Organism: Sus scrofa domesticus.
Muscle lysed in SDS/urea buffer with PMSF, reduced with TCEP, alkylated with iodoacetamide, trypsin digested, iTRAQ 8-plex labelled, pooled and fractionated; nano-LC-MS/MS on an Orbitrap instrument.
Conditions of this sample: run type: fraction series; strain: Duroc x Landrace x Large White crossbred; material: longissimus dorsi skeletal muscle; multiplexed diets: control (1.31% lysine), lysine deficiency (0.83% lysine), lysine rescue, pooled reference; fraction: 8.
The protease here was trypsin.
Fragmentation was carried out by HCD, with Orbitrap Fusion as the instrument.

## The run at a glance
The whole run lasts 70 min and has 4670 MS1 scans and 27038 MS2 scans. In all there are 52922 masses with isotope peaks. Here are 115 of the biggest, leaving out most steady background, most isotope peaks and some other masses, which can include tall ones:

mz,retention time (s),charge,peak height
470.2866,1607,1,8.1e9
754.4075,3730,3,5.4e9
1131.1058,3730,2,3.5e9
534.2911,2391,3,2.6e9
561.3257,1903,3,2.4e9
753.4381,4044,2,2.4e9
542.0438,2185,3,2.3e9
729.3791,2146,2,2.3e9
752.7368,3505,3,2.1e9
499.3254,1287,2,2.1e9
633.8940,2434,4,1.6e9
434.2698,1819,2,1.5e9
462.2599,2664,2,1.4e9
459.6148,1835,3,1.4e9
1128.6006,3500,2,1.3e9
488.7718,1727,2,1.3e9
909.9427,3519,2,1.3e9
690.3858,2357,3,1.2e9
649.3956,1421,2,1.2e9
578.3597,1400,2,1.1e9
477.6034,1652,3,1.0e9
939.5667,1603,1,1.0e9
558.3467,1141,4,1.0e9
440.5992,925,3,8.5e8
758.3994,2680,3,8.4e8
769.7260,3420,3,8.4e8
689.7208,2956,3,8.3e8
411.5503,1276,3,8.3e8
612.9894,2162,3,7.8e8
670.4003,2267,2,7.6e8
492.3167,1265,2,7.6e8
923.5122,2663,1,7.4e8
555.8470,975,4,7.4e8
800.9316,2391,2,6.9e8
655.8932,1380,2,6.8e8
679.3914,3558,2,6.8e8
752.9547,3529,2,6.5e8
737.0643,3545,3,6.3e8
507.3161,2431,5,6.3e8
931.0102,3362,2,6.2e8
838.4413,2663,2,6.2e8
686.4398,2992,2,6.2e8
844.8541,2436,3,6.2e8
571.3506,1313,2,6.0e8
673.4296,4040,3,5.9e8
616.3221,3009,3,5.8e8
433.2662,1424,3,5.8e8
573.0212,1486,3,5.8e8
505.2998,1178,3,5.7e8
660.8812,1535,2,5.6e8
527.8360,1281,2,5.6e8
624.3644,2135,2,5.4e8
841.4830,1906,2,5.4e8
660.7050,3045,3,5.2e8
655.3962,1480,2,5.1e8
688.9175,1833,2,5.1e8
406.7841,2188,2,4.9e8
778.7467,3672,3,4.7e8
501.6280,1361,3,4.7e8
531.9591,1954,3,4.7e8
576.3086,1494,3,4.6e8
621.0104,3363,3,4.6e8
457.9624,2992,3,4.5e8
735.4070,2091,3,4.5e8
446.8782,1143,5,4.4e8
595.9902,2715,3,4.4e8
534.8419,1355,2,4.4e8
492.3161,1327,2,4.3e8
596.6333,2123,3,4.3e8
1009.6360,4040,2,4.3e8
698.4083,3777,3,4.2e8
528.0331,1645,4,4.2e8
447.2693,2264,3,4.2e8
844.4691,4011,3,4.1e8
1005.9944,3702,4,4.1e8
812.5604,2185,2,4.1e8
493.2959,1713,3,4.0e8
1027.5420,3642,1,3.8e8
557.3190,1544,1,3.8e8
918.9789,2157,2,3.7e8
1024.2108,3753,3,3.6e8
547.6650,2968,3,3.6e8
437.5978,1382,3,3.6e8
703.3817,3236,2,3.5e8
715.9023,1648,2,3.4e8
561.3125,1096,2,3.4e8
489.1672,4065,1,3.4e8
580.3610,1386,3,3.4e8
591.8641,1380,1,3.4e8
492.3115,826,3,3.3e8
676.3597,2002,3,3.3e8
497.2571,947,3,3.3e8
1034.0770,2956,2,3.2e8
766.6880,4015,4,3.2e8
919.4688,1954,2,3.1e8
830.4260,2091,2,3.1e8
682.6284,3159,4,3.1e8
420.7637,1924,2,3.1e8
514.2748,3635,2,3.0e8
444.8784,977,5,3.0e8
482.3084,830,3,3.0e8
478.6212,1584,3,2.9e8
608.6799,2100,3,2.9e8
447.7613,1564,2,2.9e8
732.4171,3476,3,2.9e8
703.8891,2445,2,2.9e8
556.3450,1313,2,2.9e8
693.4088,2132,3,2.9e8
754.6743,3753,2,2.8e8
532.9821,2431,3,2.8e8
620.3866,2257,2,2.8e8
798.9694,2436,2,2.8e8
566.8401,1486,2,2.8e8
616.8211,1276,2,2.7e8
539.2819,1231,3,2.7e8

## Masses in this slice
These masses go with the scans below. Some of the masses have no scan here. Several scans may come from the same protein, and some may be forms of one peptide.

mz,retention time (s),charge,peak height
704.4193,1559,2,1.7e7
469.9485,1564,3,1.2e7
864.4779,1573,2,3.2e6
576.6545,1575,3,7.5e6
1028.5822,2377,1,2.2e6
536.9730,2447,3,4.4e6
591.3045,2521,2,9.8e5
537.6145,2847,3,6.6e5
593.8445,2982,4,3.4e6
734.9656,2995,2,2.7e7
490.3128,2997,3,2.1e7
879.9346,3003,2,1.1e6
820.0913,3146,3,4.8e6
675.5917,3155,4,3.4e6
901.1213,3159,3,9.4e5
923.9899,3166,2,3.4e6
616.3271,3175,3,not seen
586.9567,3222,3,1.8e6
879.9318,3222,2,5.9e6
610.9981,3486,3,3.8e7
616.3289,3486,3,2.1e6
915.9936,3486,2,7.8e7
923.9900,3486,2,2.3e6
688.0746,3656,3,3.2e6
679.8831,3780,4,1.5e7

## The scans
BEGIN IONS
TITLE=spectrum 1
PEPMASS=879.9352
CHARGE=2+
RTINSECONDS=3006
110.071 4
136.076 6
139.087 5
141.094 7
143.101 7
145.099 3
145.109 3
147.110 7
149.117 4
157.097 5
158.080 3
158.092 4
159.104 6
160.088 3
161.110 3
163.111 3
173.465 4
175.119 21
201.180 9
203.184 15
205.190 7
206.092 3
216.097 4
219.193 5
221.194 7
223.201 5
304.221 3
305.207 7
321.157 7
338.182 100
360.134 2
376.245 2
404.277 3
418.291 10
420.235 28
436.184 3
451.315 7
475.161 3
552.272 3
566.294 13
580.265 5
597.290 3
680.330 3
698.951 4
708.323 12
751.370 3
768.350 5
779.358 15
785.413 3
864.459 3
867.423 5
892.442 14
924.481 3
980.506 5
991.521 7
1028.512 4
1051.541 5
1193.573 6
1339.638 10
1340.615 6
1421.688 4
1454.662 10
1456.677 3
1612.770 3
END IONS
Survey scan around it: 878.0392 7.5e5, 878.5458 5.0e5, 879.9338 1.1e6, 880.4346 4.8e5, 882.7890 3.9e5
Candidate sequences:
1. [iTRAQ8plex]-N[Deamidated]C[Carbamidomethyl]QALVSDIDYR (prob. 99%)
Peak identities: 338.182: y2, 420.235: b1, 175.119: y1, 779.358: b4, 892.442: b5, 566.294: y4, 708.323: b3, 1339.638: y11, 321.157: y2-NH3, 991.521: b6, 136.076: imm. Y, 1193.573: b8, 1051.541: y9, 768.350: y6, 980.506: y8, 580.265: b2, 867.423: y7, 1421.688: b10, 158.092: y1-NH3, 552.272: a2, 864.459: a5, 751.370: a4, 680.330: a3, 436.184: y3-NH3, 360.134: int. C[Carbamidomethyl]QA

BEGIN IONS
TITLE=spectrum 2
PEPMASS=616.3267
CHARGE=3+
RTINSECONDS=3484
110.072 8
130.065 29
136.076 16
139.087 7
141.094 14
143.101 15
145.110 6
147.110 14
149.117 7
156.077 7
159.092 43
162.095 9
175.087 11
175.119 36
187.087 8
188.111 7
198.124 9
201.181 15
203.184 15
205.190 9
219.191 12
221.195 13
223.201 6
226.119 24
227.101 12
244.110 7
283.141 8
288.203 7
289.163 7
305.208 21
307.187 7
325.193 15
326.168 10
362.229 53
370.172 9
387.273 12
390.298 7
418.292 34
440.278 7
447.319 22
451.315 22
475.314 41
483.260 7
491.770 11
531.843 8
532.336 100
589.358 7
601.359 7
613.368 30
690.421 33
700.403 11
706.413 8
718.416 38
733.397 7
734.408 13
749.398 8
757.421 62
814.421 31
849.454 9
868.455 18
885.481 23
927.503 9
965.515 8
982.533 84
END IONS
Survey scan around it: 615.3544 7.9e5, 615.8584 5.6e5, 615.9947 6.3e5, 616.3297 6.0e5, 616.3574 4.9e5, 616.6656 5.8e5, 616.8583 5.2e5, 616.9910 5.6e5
Candidate sequences:
1. [iTRAQ8plex]-GIGWM[Oxidation]PQGSPEVLR (prob. 99%)
Peak identities: 532.336: b3, 982.533: y9, 757.421: y7, 362.229: b1, 159.092: imm. W, 475.314: b2, 718.416: b4, 175.119: y1, 690.421: a4, 613.368: y5, 226.119: int. PQ, 885.481: y8, 447.319: a2, 868.455: y8-NH3, 387.273: y3, 227.101: int. PE, 700.403: y6, 491.770: y9 2+, 198.124: int. PQ-CO, 370.172: int. PQGS, 965.515: y9-NH3, 283.141: int. PQG, 307.187: y5 2+, 244.110: int. GW, 483.260: y9-NH3 2+, 288.203: y2

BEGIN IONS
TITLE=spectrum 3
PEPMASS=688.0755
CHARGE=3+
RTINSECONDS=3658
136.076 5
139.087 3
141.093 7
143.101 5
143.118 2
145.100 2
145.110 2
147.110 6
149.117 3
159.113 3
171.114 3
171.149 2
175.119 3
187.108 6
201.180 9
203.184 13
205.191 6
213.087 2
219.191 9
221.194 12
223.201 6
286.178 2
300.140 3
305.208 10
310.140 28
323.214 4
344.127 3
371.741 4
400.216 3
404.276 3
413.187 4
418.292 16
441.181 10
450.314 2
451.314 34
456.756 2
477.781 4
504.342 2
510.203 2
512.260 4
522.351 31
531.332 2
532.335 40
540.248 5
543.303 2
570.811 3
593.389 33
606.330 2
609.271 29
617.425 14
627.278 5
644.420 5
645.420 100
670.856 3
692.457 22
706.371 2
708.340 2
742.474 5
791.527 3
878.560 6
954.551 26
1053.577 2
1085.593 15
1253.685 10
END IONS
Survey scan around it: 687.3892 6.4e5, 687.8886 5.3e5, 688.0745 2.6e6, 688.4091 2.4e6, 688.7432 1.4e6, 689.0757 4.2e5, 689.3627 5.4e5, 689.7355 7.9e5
Candidate sequences:
1. [iTRAQ8plex]-INIPPDMVSVVAAK[iTRAQ8plex] (prob. 99%)
Peak identities: 645.420: b3, 532.335: b2, 451.314: y1, 593.389: y3, 522.351: y2, 310.140: int. PPD, 954.551: b6, 692.457: y4, 418.292: b1, 1085.593: b7, 617.425: a3, 1253.685: b9-H2O, 441.181: int. PPDM, 878.560: y6, 187.108: int. VS, 540.248: int. PPDMV, 627.278: int. PPDMVS, 742.474: b4, 171.114: int. VA, 791.527: y5, 344.127: int. PDM, 159.113: int. VS-CO, 504.342: a2, 213.087: int. PD, 143.118: int. VA-CO

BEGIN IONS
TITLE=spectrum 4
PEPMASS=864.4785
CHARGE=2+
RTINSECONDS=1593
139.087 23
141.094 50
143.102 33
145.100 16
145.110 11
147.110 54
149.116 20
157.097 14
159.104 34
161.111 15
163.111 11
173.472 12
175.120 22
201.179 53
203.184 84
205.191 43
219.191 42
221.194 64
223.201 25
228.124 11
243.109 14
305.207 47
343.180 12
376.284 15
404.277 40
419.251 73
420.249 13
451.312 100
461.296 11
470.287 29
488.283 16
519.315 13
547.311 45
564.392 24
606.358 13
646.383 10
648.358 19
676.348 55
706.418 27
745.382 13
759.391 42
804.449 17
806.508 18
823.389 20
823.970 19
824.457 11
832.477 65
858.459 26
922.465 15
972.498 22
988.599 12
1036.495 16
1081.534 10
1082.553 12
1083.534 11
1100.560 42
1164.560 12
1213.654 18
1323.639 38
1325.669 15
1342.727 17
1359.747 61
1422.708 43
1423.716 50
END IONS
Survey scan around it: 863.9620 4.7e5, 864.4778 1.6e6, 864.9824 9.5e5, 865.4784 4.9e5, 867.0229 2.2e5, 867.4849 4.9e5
Candidate sequences:
1. [iTRAQ8plex]-NQEM[Oxidation]VNQIK[iTRAQ8plex] (prob. 99%)
Peak identities: 451.312: y1, 419.251: b1, 832.477: precursor-CH4SO 2+, 676.348: b3, 547.311: b2, 759.391: b4-CH4SO, 1100.560: b7-CH4SO, 858.459: b5-CH4SO, 564.392: y2, 972.498: b6-CH4SO, 823.389: b4, 648.358: a3, 806.508: y4, 1036.495: b6, 922.465: b5, 519.315: a2, 1164.560: b7, 988.599: y6-CH4SO
Another precursor seems to contribute: [iTRAQ8plex]-VGGQAGAHGAEALER [z=2] - 461.296: b2, 488.283: y4, 745.382: y7, 1081.534: y11, 1323.639: y14

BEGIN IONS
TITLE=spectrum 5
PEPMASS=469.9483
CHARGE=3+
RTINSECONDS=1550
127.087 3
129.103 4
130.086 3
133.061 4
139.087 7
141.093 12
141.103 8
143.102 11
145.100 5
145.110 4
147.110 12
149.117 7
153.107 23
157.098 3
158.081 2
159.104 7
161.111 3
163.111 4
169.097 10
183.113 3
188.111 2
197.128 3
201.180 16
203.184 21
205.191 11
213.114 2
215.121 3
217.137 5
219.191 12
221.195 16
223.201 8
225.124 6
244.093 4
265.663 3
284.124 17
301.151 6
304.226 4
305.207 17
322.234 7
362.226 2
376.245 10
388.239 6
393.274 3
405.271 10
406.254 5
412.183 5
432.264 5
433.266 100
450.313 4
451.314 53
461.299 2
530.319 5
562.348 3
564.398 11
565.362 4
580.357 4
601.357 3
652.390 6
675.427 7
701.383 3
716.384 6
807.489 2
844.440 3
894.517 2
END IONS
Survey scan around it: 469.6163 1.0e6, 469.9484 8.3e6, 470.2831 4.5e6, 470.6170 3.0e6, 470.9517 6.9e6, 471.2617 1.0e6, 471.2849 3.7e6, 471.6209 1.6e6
Candidate sequences:
1. [iTRAQ8plex]-QPADQLK[iTRAQ8plex] (prob. 99%)
Peak identities: 433.266: b1, 451.314: y1, 284.124: int. PAD, 564.398: y2, 405.271: a1, 675.427: y3-NH3, 716.384: b4, 412.183: int. PADQ, 530.319: b2, 844.440: b5, 601.357: b3, 807.489: y4

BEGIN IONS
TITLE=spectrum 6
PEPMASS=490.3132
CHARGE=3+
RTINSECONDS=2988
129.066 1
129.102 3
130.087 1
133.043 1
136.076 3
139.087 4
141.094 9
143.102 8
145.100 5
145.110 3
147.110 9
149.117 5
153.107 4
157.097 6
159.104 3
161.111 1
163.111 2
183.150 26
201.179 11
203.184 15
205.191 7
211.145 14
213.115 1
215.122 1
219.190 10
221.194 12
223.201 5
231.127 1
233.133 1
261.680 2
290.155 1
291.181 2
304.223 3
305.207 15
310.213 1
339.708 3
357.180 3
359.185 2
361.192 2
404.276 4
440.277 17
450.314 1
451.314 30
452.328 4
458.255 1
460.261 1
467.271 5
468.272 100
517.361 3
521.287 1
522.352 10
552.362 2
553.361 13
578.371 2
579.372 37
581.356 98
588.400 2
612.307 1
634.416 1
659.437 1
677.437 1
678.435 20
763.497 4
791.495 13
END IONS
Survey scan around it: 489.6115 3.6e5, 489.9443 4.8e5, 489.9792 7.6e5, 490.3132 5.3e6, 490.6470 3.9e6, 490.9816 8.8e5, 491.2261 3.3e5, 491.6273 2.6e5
Candidate sequences:
1. [iTRAQ8plex]-YIPIVGAK[iTRAQ8plex] (prob. 98%)
Peak identities: 468.272: b1, 581.356: b2, 579.372: y3, 451.314: y1, 183.150: int. IP-CO, 678.435: y4, 440.277: a1, 211.145: int. IP, 553.361: a2, 791.495: b4, 522.352: y2, 157.097: int. VG, 763.497: a4, 129.102: int. VG-CO, 136.076: imm. Y, 261.680: y2 2+, 129.066: int. GA, 310.213: int. PIV

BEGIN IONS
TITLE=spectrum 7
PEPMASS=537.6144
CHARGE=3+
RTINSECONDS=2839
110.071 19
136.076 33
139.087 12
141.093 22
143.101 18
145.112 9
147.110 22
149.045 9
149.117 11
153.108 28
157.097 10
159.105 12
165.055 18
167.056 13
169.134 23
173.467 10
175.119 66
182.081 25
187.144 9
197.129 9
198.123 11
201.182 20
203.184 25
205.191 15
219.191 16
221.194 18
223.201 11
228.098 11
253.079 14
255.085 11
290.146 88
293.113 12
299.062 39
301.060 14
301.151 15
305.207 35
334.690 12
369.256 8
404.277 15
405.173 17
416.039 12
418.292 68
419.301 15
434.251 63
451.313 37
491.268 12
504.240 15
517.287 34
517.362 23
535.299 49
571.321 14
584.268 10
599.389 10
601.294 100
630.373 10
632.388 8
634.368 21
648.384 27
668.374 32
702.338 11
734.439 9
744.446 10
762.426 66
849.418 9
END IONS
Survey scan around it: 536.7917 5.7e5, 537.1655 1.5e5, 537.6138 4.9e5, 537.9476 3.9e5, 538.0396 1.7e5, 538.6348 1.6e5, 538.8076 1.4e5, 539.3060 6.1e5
Candidate sequences:
1. [iTRAQ8plex]-ETLNFTPVDDR (prob. 99%)
Peak identities: 601.294: y5, 290.146: y2, 175.119: y1, 762.426: b4, 434.251: b1, 535.299: b2, 517.287: b2-H2O, 648.384: b3, 169.134: int. PV-CO, 405.173: y3, 301.151: y5 2+, 504.240: y4, 702.338: y6, 584.268: y5-NH3, 630.373: b3-H2O, 734.439: a4, 197.129: int. PV, 849.418: y7

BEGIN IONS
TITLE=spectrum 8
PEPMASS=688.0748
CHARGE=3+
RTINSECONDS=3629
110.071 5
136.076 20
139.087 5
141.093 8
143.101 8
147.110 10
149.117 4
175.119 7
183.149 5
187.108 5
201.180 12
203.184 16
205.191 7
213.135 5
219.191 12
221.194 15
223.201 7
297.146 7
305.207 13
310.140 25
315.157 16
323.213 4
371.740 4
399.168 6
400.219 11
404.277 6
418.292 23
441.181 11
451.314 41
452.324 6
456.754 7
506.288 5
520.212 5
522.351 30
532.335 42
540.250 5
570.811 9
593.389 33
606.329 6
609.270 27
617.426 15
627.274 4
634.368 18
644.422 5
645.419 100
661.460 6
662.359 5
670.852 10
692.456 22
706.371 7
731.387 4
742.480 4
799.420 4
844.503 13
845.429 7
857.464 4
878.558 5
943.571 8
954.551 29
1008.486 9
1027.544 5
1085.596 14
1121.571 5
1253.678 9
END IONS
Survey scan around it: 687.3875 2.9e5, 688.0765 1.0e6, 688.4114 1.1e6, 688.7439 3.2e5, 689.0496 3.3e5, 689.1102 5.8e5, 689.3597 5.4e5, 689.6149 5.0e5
Same precursor as scan 3 and at about the same time. The peaks in common include that scan's b4, b6, b7, y1, y2, y3, y4 and y6.
Candidate sequences:
1. [iTRAQ8plex]-INIPPDMVSVVAAK[iTRAQ8plex] (prob. 99%)
Peak identities: 645.419: b3, 532.335: b2, 451.314: y1, 593.389: y3, 522.351: y2, 954.551: b6, 310.140: int. PPD, 418.292: b1, 692.456: y4, 617.426: a3, 1085.596: b7, 441.181: int. PPDM, 1253.678: b9-H2O, 187.108: int. VS, 878.558: y6, 627.274: int. PPDMVS, 742.480: b4

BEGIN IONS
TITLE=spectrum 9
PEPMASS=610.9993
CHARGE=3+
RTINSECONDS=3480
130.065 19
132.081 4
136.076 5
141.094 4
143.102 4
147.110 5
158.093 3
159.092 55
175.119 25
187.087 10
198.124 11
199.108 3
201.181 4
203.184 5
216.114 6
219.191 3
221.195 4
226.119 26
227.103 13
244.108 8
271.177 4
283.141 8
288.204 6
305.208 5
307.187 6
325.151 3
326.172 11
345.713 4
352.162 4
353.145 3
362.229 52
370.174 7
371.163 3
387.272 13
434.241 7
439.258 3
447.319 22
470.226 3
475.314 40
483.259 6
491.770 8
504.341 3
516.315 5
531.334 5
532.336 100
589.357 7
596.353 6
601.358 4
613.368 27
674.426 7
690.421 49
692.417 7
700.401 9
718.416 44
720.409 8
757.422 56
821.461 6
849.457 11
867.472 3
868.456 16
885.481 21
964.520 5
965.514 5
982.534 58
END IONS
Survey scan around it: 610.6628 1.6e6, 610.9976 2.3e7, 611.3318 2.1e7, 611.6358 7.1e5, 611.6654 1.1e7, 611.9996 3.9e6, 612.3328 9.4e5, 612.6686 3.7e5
Compared with scan 2, the neutral mass is about 15.98 Da lighter. The peaks in common include scan 2's y3, y5, y5 2+, y6, y7, y8, y9 and y9 2+.
Candidate sequences:
1. [iTRAQ8plex]-GIGWMPQGSPEVLR (prob. 99%)
Peak identities: 532.336: b3, 982.534: y9, 757.422: y7, 159.092: imm. W, 690.421: a4, 718.416: b4, 475.314: b2, 613.368: y5, 226.119: int. PQ, 175.119: y1, 885.481: y8, 868.456: y8-NH3, 387.272: y3, 227.103: int. PE, 326.172: int. PEV, 849.457: b5, 198.124: int. PQ-CO, 700.401: y6, 244.108: int. GW, 283.141: int. PQG, 491.770: y9 2+, 434.241: y8-H2O 2+, 370.174: int. PQGS, 216.114: int. GW-CO, 307.187: y5 2+, 288.204: y2, 483.259: y9-NH3 2+, 821.461: a5, 965.514: y9-NH3, 516.315: y4, 964.520: y9-H2O, 271.177: y2-NH3, 158.093: y1-NH3, 867.472: y8-H2O, 199.108: int. PE-CO, 504.341: a3, 439.258: int. PEVL

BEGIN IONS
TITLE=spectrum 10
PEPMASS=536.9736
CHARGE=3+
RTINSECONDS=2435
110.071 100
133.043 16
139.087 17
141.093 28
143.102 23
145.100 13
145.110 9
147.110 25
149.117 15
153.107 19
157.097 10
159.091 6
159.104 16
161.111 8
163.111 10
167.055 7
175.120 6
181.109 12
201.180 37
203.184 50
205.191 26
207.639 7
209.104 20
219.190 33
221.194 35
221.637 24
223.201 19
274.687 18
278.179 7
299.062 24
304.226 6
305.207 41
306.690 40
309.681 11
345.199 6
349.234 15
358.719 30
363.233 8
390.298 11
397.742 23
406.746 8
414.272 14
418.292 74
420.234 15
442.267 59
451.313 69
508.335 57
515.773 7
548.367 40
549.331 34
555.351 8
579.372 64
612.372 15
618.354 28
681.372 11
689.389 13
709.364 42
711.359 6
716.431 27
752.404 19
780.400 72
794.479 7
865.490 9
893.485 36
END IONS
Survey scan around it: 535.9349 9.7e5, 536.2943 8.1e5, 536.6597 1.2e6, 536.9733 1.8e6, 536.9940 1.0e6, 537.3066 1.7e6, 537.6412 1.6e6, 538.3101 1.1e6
Candidate sequences:
1. [iTRAQ8plex]-IMC[Carbamidomethyl]AIHAGK[iTRAQ8plex] (prob. 99%)
Peak identities: 110.071: imm. H, 418.292: b1, 780.400: b4, 451.313: y1, 579.372: y3, 442.267: y6-NH3 2+, 508.335: y2, 709.364: b3, 893.485: b5, 549.331: b2, 358.719: y4 2+, 716.431: y4, 209.104: int. HA, 752.404: a4, 133.043: imm. C(cam), 181.109: int. HA-CO, 681.372: a3, 390.298: a1, 865.490: a5, 406.746: y5-NH3 2+, 515.773: b6 2+

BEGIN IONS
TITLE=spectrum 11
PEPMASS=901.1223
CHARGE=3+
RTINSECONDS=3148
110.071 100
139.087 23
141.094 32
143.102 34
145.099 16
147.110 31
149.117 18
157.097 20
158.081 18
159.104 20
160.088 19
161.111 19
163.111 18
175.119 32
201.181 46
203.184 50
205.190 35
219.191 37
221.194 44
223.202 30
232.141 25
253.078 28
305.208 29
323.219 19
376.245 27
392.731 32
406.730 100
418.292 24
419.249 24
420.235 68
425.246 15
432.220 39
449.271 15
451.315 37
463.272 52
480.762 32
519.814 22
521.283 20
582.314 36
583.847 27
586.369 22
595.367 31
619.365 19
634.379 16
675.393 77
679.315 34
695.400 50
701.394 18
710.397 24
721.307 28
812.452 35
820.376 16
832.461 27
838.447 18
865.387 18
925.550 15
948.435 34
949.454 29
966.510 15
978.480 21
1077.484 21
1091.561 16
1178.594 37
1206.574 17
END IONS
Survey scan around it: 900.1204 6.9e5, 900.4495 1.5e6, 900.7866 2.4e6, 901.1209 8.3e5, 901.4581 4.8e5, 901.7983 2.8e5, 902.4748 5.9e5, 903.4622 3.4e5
Candidate sequences:
1. [iTRAQ8plex]-NYLHQWTC[Carbamidomethyl]LPDQHDVIQAR selected as M+3 (prob. 99%)
Peak identities: 110.071: imm. H, 695.400: b3, 1178.594: y10, 582.314: b2, 480.762: b5 2+, 175.119: y1, 832.461: b4, 419.249: b1, 586.369: y5, 701.394: y6, 838.447: y7, 966.510: y8

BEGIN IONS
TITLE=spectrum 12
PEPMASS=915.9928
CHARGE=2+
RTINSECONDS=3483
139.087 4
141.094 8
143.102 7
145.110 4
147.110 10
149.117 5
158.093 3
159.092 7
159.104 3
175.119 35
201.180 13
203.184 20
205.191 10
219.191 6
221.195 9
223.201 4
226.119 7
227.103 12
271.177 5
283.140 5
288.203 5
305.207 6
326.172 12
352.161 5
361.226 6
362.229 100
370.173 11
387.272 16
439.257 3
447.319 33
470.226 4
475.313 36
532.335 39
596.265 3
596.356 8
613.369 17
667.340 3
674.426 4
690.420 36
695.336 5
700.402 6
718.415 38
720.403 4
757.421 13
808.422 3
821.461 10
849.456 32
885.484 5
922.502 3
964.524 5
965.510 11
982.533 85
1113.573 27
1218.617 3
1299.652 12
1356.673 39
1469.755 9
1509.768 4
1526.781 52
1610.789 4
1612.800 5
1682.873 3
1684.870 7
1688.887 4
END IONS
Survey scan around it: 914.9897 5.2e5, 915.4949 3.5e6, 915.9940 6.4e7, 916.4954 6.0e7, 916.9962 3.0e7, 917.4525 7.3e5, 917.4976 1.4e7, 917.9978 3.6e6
Same neutral mass as scan 9, in a different charge state and at about the same time. Recurring here: that scan's y1, y2, y3, y5, y6, y7, y8 and y9.
Candidate sequences:
1. [iTRAQ8plex]-GIGWMPQGSPEVLR (prob. 99%)
Peak identities: 362.229: b1, 982.533: y9, 1526.781: b12-NH3, 532.335: b3, 1356.673: y12, 718.415: b4, 475.313: b2, 690.420: a4, 175.119: y1, 447.319: a2, 849.456: b5, 1113.573: y10, 613.369: y5, 387.272: y3, 757.421: y7, 227.103: int. PE, 326.172: int. PEV, 1299.652: y11, 965.510: y9-NH3, 370.173: int. PQGS, 821.461: a5, 1469.755: y13, 226.119: int. PQ, 159.092: imm. W, 700.402: y6, 288.203: y2, 964.524: y9-H2O, 283.140: int. PQG, 885.484: y8, 271.177: y2-NH3, 596.265: int. PQGSPE, 158.093: y1-NH3, 439.257: int. PEVL, 1218.617: b9

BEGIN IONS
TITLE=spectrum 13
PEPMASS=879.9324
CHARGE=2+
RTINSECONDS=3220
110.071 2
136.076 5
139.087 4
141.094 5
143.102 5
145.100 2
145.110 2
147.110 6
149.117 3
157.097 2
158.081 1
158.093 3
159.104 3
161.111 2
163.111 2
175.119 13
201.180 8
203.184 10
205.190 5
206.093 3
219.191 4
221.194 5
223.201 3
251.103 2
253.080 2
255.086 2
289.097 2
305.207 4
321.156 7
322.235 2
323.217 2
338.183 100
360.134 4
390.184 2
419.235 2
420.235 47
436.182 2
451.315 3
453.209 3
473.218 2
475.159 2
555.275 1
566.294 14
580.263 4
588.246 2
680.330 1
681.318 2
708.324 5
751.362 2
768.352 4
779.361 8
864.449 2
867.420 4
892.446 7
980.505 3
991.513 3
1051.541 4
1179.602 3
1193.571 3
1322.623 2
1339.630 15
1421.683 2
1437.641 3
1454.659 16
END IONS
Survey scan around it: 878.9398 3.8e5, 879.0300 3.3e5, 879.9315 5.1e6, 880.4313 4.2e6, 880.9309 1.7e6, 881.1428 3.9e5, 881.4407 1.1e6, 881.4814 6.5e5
The same precursor as scan 1, but 4 min later. The peaks in common include scan 1's y1, y2, y4, y6, y7, y8, y9 and y11.
Candidate sequences:
1. [iTRAQ8plex]-N[Deamidated]C[Carbamidomethyl]QALVSDIDYR (prob. 99%)
Peak identities: 338.183: y2, 420.235: b1, 1339.630: y11, 566.294: y4, 175.119: y1, 779.361: b4, 892.446: b5, 321.156: y2-NH3, 708.324: b3, 136.076: imm. Y, 580.263: b2, 768.352: y6, 867.420: y7, 1051.541: y9, 360.134: int. C[Carbamidomethyl]QA, 980.505: y8, 991.513: b6, 158.093: y1-NH3, 1193.571: b8, 1179.602: y10, 453.209: y3, 436.182: y3-NH3, 1421.683: b10, 473.218: int. C[Carbamidomethyl]QAL, 289.097: int. C[Carbamidomethyl]Q, 864.449: a5, 681.318: y5, 680.330: a3

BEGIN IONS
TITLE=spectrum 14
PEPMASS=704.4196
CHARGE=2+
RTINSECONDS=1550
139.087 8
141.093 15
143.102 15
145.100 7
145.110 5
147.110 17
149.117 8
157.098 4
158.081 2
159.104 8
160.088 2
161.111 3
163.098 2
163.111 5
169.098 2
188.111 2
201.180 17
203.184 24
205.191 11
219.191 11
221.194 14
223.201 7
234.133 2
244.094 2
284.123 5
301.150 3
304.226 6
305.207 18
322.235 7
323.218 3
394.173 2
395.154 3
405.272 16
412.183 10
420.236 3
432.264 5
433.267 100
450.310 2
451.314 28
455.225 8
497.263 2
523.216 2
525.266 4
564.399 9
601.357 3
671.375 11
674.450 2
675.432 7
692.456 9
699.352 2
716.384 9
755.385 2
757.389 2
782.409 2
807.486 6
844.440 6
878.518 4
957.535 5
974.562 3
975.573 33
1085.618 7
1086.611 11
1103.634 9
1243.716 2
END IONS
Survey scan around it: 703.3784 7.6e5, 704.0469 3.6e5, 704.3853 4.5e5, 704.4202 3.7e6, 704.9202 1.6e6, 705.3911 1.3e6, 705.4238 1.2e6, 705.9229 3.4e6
The same neutral mass as scan 5, at another charge and at about the same time. Shared peaks include that scan's b1, b3, b4, b5, y1, y2 and y4.
Candidate sequences:
1. [iTRAQ8plex]-QPADQLK[iTRAQ8plex] (prob. 99%)
Peak identities: 433.267: b1, 975.573: y6, 451.314: y1, 405.272: a1, 412.183: int. PADQ, 716.384: b4, 564.399: y2, 692.456: y3, 675.432: y3-NH3, 844.440: b5, 807.486: y4, 284.123: int. PAD, 525.266: int. PADQL, 878.518: y5, 601.357: b3, 674.450: y3-H2O, 699.352: b4-NH3, 244.094: int. DQ, 169.098: int. PA

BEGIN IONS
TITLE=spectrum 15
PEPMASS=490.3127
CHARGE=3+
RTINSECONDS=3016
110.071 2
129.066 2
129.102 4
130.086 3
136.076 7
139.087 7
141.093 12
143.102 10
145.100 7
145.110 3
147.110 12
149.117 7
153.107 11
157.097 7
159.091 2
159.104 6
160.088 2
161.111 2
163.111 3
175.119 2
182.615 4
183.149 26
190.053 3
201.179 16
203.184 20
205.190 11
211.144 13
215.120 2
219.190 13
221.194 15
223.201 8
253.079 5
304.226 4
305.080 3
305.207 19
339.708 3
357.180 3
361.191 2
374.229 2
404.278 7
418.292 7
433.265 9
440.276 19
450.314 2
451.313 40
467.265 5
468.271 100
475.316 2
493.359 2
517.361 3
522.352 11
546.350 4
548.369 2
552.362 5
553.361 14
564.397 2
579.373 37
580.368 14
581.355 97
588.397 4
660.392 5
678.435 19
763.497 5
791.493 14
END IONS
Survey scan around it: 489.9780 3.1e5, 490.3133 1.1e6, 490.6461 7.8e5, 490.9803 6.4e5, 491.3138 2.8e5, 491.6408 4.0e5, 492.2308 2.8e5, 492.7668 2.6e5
Same precursor as scan 6 and at about the same time. Shared peaks include scan 6's b1, b2, b4, y1, y2, y3 and y4.
Candidate sequences:
1. [iTRAQ8plex]-YIPIVGAK[iTRAQ8plex] (prob. 99%)
Peak identities: 468.271: b1, 581.355: b2, 451.313: y1, 579.373: y3, 183.149: int. IP-CO, 678.435: y4, 440.276: a1, 791.493: b4, 553.361: a2, 211.144: int. IP, 522.352: y2, 157.097: int. VG, 136.076: imm. Y, 660.392: b3-H2O, 763.497: a4, 129.102: int. VG-CO, 129.066: int. GA

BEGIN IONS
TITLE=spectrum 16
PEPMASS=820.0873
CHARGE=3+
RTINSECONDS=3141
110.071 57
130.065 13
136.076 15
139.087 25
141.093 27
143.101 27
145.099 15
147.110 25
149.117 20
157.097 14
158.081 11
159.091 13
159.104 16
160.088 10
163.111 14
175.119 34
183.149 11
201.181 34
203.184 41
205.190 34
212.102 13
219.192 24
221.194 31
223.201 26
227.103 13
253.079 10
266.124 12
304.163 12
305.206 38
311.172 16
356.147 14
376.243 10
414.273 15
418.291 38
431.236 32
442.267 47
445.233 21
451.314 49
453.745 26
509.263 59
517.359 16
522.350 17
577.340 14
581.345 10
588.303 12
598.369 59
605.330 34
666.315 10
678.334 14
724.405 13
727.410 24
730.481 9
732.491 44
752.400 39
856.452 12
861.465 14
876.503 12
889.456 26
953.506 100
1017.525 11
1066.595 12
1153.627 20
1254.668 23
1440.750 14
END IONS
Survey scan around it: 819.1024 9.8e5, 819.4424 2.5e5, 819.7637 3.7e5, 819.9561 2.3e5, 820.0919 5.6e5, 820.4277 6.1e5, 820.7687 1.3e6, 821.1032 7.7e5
Candidate sequences:
1. [iTRAQ8plex]-HYFHQWTSLPEEPNVIR selected as M+1 (prob. 99%)
Peak identities: 953.506: y8, 598.369: y5, 509.263: b5 2+, 110.071: imm. H, 442.267: b1, 752.400: b3, 605.330: b2, 175.119: y1, 889.456: b4, 727.410: y6, 1254.668: y11, 445.233: b4 2+, 1153.627: y10, 311.172: int. PNV, 414.273: a1, 136.076: imm. Y, 356.147: int. PEE, 861.465: a4, 1440.750: y12, 577.340: a2, 724.405: a3, 227.103: int. PE, 159.091: imm. W, 212.102: int. PN, 266.124: int. HQ, 1066.595: y9, 856.452: y7, 1017.525: b5, 581.345: y5-NH3

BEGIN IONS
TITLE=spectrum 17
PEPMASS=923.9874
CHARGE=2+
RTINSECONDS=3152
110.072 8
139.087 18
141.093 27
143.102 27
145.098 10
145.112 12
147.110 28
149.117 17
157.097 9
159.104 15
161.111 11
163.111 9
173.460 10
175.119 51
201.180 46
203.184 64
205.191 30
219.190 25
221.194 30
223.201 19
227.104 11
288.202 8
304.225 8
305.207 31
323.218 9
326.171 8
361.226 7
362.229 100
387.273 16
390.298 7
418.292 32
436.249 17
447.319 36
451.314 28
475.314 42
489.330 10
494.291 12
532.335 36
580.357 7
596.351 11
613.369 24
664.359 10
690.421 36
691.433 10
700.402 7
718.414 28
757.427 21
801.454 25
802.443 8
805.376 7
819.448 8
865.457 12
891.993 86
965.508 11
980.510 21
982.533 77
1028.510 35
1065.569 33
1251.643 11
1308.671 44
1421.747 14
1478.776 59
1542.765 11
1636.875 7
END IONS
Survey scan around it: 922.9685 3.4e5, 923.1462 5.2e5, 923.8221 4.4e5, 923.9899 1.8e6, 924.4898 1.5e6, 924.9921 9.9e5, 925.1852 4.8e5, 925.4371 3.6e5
Same neutral mass as scan 2, at another charge, but 6 min earlier. The peaks in common include that scan's b4, y1, y2, y3, y5, y6, y7 and y9.
Candidate sequences:
1. [iTRAQ8plex]-GIGWM[Oxidation]PQGSPEVLR (prob. 99%)
Peak identities: 362.229: b1, 891.993: precursor-CH4SO 2+, 982.533: y9, 175.119: y1, 1308.671: y12-CH4SO, 475.314: b2, 532.335: b3, 447.319: a2, 690.421: a4, 1065.569: y10-CH4SO, 718.414: b4, 801.454: b5-CH4SO, 613.369: y5, 757.427: y7, 387.273: y3, 1421.747: y13-CH4SO, 865.457: b5, 965.508: y9-NH3, 1251.643: y11-CH4SO, 1542.765: b12-NH3, 596.351: y5-NH3, 326.171: int. PEV, 288.202: y2, 700.402: y6

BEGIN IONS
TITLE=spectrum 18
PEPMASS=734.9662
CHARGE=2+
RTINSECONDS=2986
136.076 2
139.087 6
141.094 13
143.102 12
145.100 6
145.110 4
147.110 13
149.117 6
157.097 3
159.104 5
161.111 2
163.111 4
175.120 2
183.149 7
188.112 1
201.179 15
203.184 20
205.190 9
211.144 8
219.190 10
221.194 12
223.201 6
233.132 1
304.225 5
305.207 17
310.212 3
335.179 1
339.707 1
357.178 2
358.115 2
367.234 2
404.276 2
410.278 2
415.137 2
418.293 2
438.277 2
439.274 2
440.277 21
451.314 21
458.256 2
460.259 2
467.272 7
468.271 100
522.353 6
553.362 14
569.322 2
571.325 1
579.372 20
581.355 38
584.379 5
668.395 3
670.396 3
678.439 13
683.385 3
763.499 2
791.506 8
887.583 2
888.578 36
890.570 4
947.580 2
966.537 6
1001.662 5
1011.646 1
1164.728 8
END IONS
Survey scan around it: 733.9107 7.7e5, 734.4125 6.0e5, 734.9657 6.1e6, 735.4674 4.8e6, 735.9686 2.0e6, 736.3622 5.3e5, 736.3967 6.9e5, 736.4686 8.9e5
The same neutral mass as scan 6, in a different charge state and at about the same time. The peaks in common include scan 6's b1, b2, b4, y1, y2, y3 and y4.
Candidate sequences:
1. [iTRAQ8plex]-YIPIVGAK[iTRAQ8plex] (prob. 98%)
Peak identities: 468.271: b1, 581.355: b2, 888.578: y6, 440.277: a1, 451.314: y1, 579.372: y3, 553.362: a2, 678.439: y4, 791.506: b4, 211.144: int. IP, 183.149: int. IP-CO, 522.353: y2, 1001.662: y7, 890.570: b5, 310.212: int. PIV, 157.097: int. VG, 763.499: a4, 136.076: imm. Y, 367.234: int. PIVG, 947.580: b6

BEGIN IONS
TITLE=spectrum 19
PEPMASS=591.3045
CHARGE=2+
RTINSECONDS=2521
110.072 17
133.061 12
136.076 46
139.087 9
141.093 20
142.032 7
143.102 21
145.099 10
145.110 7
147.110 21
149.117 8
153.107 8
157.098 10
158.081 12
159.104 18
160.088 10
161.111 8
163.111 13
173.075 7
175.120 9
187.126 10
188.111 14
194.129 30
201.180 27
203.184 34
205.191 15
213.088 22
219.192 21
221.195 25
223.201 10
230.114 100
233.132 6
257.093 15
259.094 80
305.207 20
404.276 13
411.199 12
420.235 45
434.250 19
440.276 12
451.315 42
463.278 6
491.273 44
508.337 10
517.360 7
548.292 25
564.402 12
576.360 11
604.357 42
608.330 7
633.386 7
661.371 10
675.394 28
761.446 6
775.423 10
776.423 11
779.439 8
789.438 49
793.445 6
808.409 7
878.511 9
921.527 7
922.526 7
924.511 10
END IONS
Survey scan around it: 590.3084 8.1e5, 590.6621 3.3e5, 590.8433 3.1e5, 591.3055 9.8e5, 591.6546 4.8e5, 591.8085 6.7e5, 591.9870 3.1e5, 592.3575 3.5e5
Candidate sequences:
1. [iTRAQ8plex]-DALANYPN (prob. 99%)
Peak identities: 230.114: y2, 789.438: b5, 136.076: imm. Y, 420.235: b1, 491.273: b2, 604.357: b3, 675.394: b4, 213.088: y2-NH3, 133.061: y1, 576.360: a3, 761.446: a5, 463.278: a2

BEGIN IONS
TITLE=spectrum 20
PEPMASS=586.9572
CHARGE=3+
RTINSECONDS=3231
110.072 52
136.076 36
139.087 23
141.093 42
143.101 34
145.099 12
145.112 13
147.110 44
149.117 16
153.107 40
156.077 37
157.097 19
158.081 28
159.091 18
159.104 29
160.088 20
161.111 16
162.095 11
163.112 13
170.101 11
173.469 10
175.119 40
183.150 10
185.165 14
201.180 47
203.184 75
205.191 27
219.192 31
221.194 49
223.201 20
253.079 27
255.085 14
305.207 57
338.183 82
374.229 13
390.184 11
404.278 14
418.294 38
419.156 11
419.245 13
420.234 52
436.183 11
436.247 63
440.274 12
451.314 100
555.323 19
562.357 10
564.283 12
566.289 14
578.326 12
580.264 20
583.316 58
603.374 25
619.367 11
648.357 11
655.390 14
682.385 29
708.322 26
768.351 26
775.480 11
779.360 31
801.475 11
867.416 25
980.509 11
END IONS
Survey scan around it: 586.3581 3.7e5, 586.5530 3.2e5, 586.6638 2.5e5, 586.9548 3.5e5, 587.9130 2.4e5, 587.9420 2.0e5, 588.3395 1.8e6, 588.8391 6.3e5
The same neutral mass as scan 13, in a different charge state and at about the same time. The peaks in common include that scan's b3, b4, y1, y2, y4, y6, y7 and y8.
Candidate sequences:
1. [iTRAQ8plex]-N[Deamidated]C[Carbamidomethyl]QALVSDIDYR (prob. 99%)
Peak identities: 338.183: y2, 420.234: b1, 175.119: y1, 136.076: imm. Y, 779.360: b4, 708.322: b3, 768.351: y6, 867.416: y7, 580.264: b2, 566.289: y4, 436.183: y3-NH3, 980.509: y8

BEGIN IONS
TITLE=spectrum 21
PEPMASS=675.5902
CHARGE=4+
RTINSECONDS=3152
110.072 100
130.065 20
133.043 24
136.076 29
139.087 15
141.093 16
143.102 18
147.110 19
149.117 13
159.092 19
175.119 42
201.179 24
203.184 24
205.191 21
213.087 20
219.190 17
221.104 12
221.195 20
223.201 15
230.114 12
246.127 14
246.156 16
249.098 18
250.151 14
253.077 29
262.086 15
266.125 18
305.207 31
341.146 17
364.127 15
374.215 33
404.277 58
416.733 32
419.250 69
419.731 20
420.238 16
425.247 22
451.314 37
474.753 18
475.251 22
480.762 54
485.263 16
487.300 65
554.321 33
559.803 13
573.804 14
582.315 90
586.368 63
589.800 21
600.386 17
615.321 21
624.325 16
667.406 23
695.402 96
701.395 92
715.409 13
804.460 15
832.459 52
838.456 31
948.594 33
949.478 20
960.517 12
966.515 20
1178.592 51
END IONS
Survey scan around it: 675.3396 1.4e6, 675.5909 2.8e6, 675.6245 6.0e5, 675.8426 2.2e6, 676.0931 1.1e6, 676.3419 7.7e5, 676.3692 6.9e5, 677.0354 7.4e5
Candidate sequences:
1. [iTRAQ8plex]-NYLHQWTC[Carbamidomethyl]LPDQHDVIQAR selected as M+1 (prob. 99%)
Peak identities: 110.072: imm. H, 695.402: b3, 701.395: y6, 582.315: b2, 487.300: y4, 586.368: y5, 480.762: b5 2+, 832.459: b4, 1178.592: y10, 175.119: y1, 554.321: a2, 374.215: y3, 416.733: b4 2+, 838.456: y7, 136.076: imm. Y, 133.043: imm. C(cam), 667.406: a3, 475.251: y8-NH3 2+, 615.321: b7-H2O 2+, 589.800: y10 2+, 966.515: y8, 949.478: y8-NH3, 419.731: y7 2+, 213.087: int. PD, 159.092: imm. W, 474.753: y8-H2O 2+, 266.125: int. HQ, 341.146: int. PDQ, 624.325: b7 2+, 246.156: y2, 262.086: int. TC[Carbamidomethyl], 573.804: b6 2+, 960.517: b5

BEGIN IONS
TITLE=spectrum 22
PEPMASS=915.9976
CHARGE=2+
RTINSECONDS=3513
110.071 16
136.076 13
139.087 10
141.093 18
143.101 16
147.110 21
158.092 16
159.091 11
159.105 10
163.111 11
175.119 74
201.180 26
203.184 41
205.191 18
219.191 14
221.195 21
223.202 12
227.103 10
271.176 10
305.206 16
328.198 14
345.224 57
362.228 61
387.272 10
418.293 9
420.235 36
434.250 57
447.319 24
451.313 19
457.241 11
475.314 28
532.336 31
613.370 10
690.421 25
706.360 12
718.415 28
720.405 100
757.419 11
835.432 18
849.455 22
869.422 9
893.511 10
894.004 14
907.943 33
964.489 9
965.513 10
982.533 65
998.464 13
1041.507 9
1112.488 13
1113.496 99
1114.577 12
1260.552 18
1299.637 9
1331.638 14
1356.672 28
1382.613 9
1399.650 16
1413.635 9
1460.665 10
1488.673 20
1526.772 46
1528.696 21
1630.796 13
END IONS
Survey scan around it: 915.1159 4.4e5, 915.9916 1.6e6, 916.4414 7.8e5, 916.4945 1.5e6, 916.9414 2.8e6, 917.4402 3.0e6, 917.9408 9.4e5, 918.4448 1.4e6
The same neutral mass as scan 9, at another charge. Shared peaks include that scan's b3, b4, b5, y1, y3, y5, y7 and y9.
Candidate sequences:
1. [iTRAQ8plex]-GIGWMPQGSPEVLR (prob. 99%)
Peak identities: 175.119: y1, 982.533: y9, 362.228: b1, 1526.772: b12-NH3, 532.336: b3, 718.415: b4, 1356.672: y12, 475.314: b2, 690.421: a4, 447.319: a2, 849.455: b5, 158.092: y1-NH3, 1114.577: b8-NH3, 757.419: y7, 159.091: imm. W, 965.513: y9-NH3, 387.272: y3, 271.176: y2-NH3, 613.370: y5, 1299.637: y11

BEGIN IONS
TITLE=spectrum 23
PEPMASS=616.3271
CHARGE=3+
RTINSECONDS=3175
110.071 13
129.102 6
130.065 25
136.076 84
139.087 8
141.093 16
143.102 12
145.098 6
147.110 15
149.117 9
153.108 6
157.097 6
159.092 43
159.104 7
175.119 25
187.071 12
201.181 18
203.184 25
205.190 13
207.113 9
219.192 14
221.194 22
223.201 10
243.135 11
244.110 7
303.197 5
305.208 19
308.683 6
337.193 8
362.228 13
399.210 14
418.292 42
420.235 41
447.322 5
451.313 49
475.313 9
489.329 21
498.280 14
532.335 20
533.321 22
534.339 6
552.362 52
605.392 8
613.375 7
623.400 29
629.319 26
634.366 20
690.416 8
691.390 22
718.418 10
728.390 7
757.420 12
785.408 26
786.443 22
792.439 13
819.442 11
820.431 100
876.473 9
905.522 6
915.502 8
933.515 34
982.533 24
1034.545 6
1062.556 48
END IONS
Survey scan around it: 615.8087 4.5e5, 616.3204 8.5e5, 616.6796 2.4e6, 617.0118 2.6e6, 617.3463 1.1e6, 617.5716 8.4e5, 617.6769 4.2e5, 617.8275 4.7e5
Candidate sequences:
1. [iTRAQ8plex]-LAQSNGWGVMVSHR selected as M+1 (prob. 85%)
Peak identities: 159.092: imm. W, 418.292: b1, 629.319: y5, 785.408: y7, 175.119: y1, 489.329: b2, 399.210: y3, 498.280: y4, 110.071: imm. H, 728.390: y6

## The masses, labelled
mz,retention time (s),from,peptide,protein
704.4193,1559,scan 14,[iTRAQ8plex]-QPADQLK[iTRAQ8plex],SH3 domain-containing protein (A0A8D1MNM1)
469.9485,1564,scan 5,[iTRAQ8plex]-QPADQLK[iTRAQ8plex],SH3 domain-containing protein (A0A8D1MNM1)
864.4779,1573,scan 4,[iTRAQ8plex]-NQEM[Oxidation]VNQIK[iTRAQ8plex],SH3 domain-containing protein (A0A8D1MNM1)
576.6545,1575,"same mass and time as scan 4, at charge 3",[iTRAQ8plex]-NQEM[Oxidation]VNQIK[iTRAQ8plex],SH3 domain-containing protein (A0A8D1MNM1)
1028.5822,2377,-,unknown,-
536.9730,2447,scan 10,[iTRAQ8plex]-IMC[Carbamidomethyl]AIHAGK[iTRAQ8plex],SH3 domain-containing protein (A0A8D1MNM1)
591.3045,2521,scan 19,[iTRAQ8plex]-DALANYPN,SH3 domain-containing protein (A0A8D1MNM1)
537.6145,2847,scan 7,[iTRAQ8plex]-ETLNFTPVDDR,SH3 domain-containing protein (A0A8D1MNM1)
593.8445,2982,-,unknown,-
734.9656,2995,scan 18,[iTRAQ8plex]-YIPIVGAK[iTRAQ8plex],SH3 domain-containing protein (A0A8D1MNM1)
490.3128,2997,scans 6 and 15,[iTRAQ8plex]-YIPIVGAK[iTRAQ8plex],SH3 domain-containing protein (A0A8D1MNM1)
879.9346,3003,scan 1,[iTRAQ8plex]-N[Deamidated]C[Carbamidomethyl]QALVSDIDYR,SH3 domain-containing protein (A0A8D1MNM1)
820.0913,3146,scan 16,[iTRAQ8plex]-HYFHQWTSLPEEPNVIR selected as M+1,SH3 domain-containing protein (A0A8D1MNM1)
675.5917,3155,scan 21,[iTRAQ8plex]-NYLHQWTC[Carbamidomethyl]LPDQHDVIQAR selected as M+1,SH3 domain-containing protein (A0A8D1MNM1)
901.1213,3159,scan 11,[iTRAQ8plex]-NYLHQWTC[Carbamidomethyl]LPDQHDVIQAR selected as M+3,SH3 domain-containing protein (A0A8D1MNM1)
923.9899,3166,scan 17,[iTRAQ8plex]-GIGWM[Oxidation]PQGSPEVLR,SH3 domain-containing protein (A0A8D1MNM1)
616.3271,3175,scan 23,[iTRAQ8plex]-LAQSNGWGVMVSHR selected as M+1,ENO3
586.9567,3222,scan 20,[iTRAQ8plex]-N[Deamidated]C[Carbamidomethyl]QALVSDIDYR,SH3 domain-containing protein (A0A8D1MNM1)
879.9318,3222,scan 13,[iTRAQ8plex]-N[Deamidated]C[Carbamidomethyl]QALVSDIDYR,SH3 domain-containing protein (A0A8D1MNM1)
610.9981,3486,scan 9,[iTRAQ8plex]-GIGWMPQGSPEVLR,SH3 domain-containing protein (A0A8D1MNM1)
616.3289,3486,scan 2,[iTRAQ8plex]-GIGWM[Oxidation]PQGSPEVLR,SH3 domain-containing protein (A0A8D1MNM1)
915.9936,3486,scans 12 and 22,[iTRAQ8plex]-GIGWMPQGSPEVLR,SH3 domain-containing protein (A0A8D1MNM1)
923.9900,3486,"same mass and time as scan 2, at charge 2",[iTRAQ8plex]-GIGWM[Oxidation]PQGSPEVLR,SH3 domain-containing protein (A0A8D1MNM1)
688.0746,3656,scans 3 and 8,[iTRAQ8plex]-INIPPDMVSVVAAK[iTRAQ8plex],SH3 domain-containing protein (A0A8D1MNM1)
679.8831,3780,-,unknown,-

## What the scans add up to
- Scans 1, 2, 3, 4, 5, 6, 7, 8, 9, 10, 11, 12, 13, 14, 15, 16, 17, 18, 19, 20, 21 and 22: 11 peptides of SH3 domain-containing protein (A0A8D1MNM1). These scans cover residues 3659-3665, 3784-3792, 3874-3887, 4066-4096, 4147-4157, 4294-4307, 4375-4383, 4387-4394, 4473-4480 and 4566-4582 of its 6666 residues.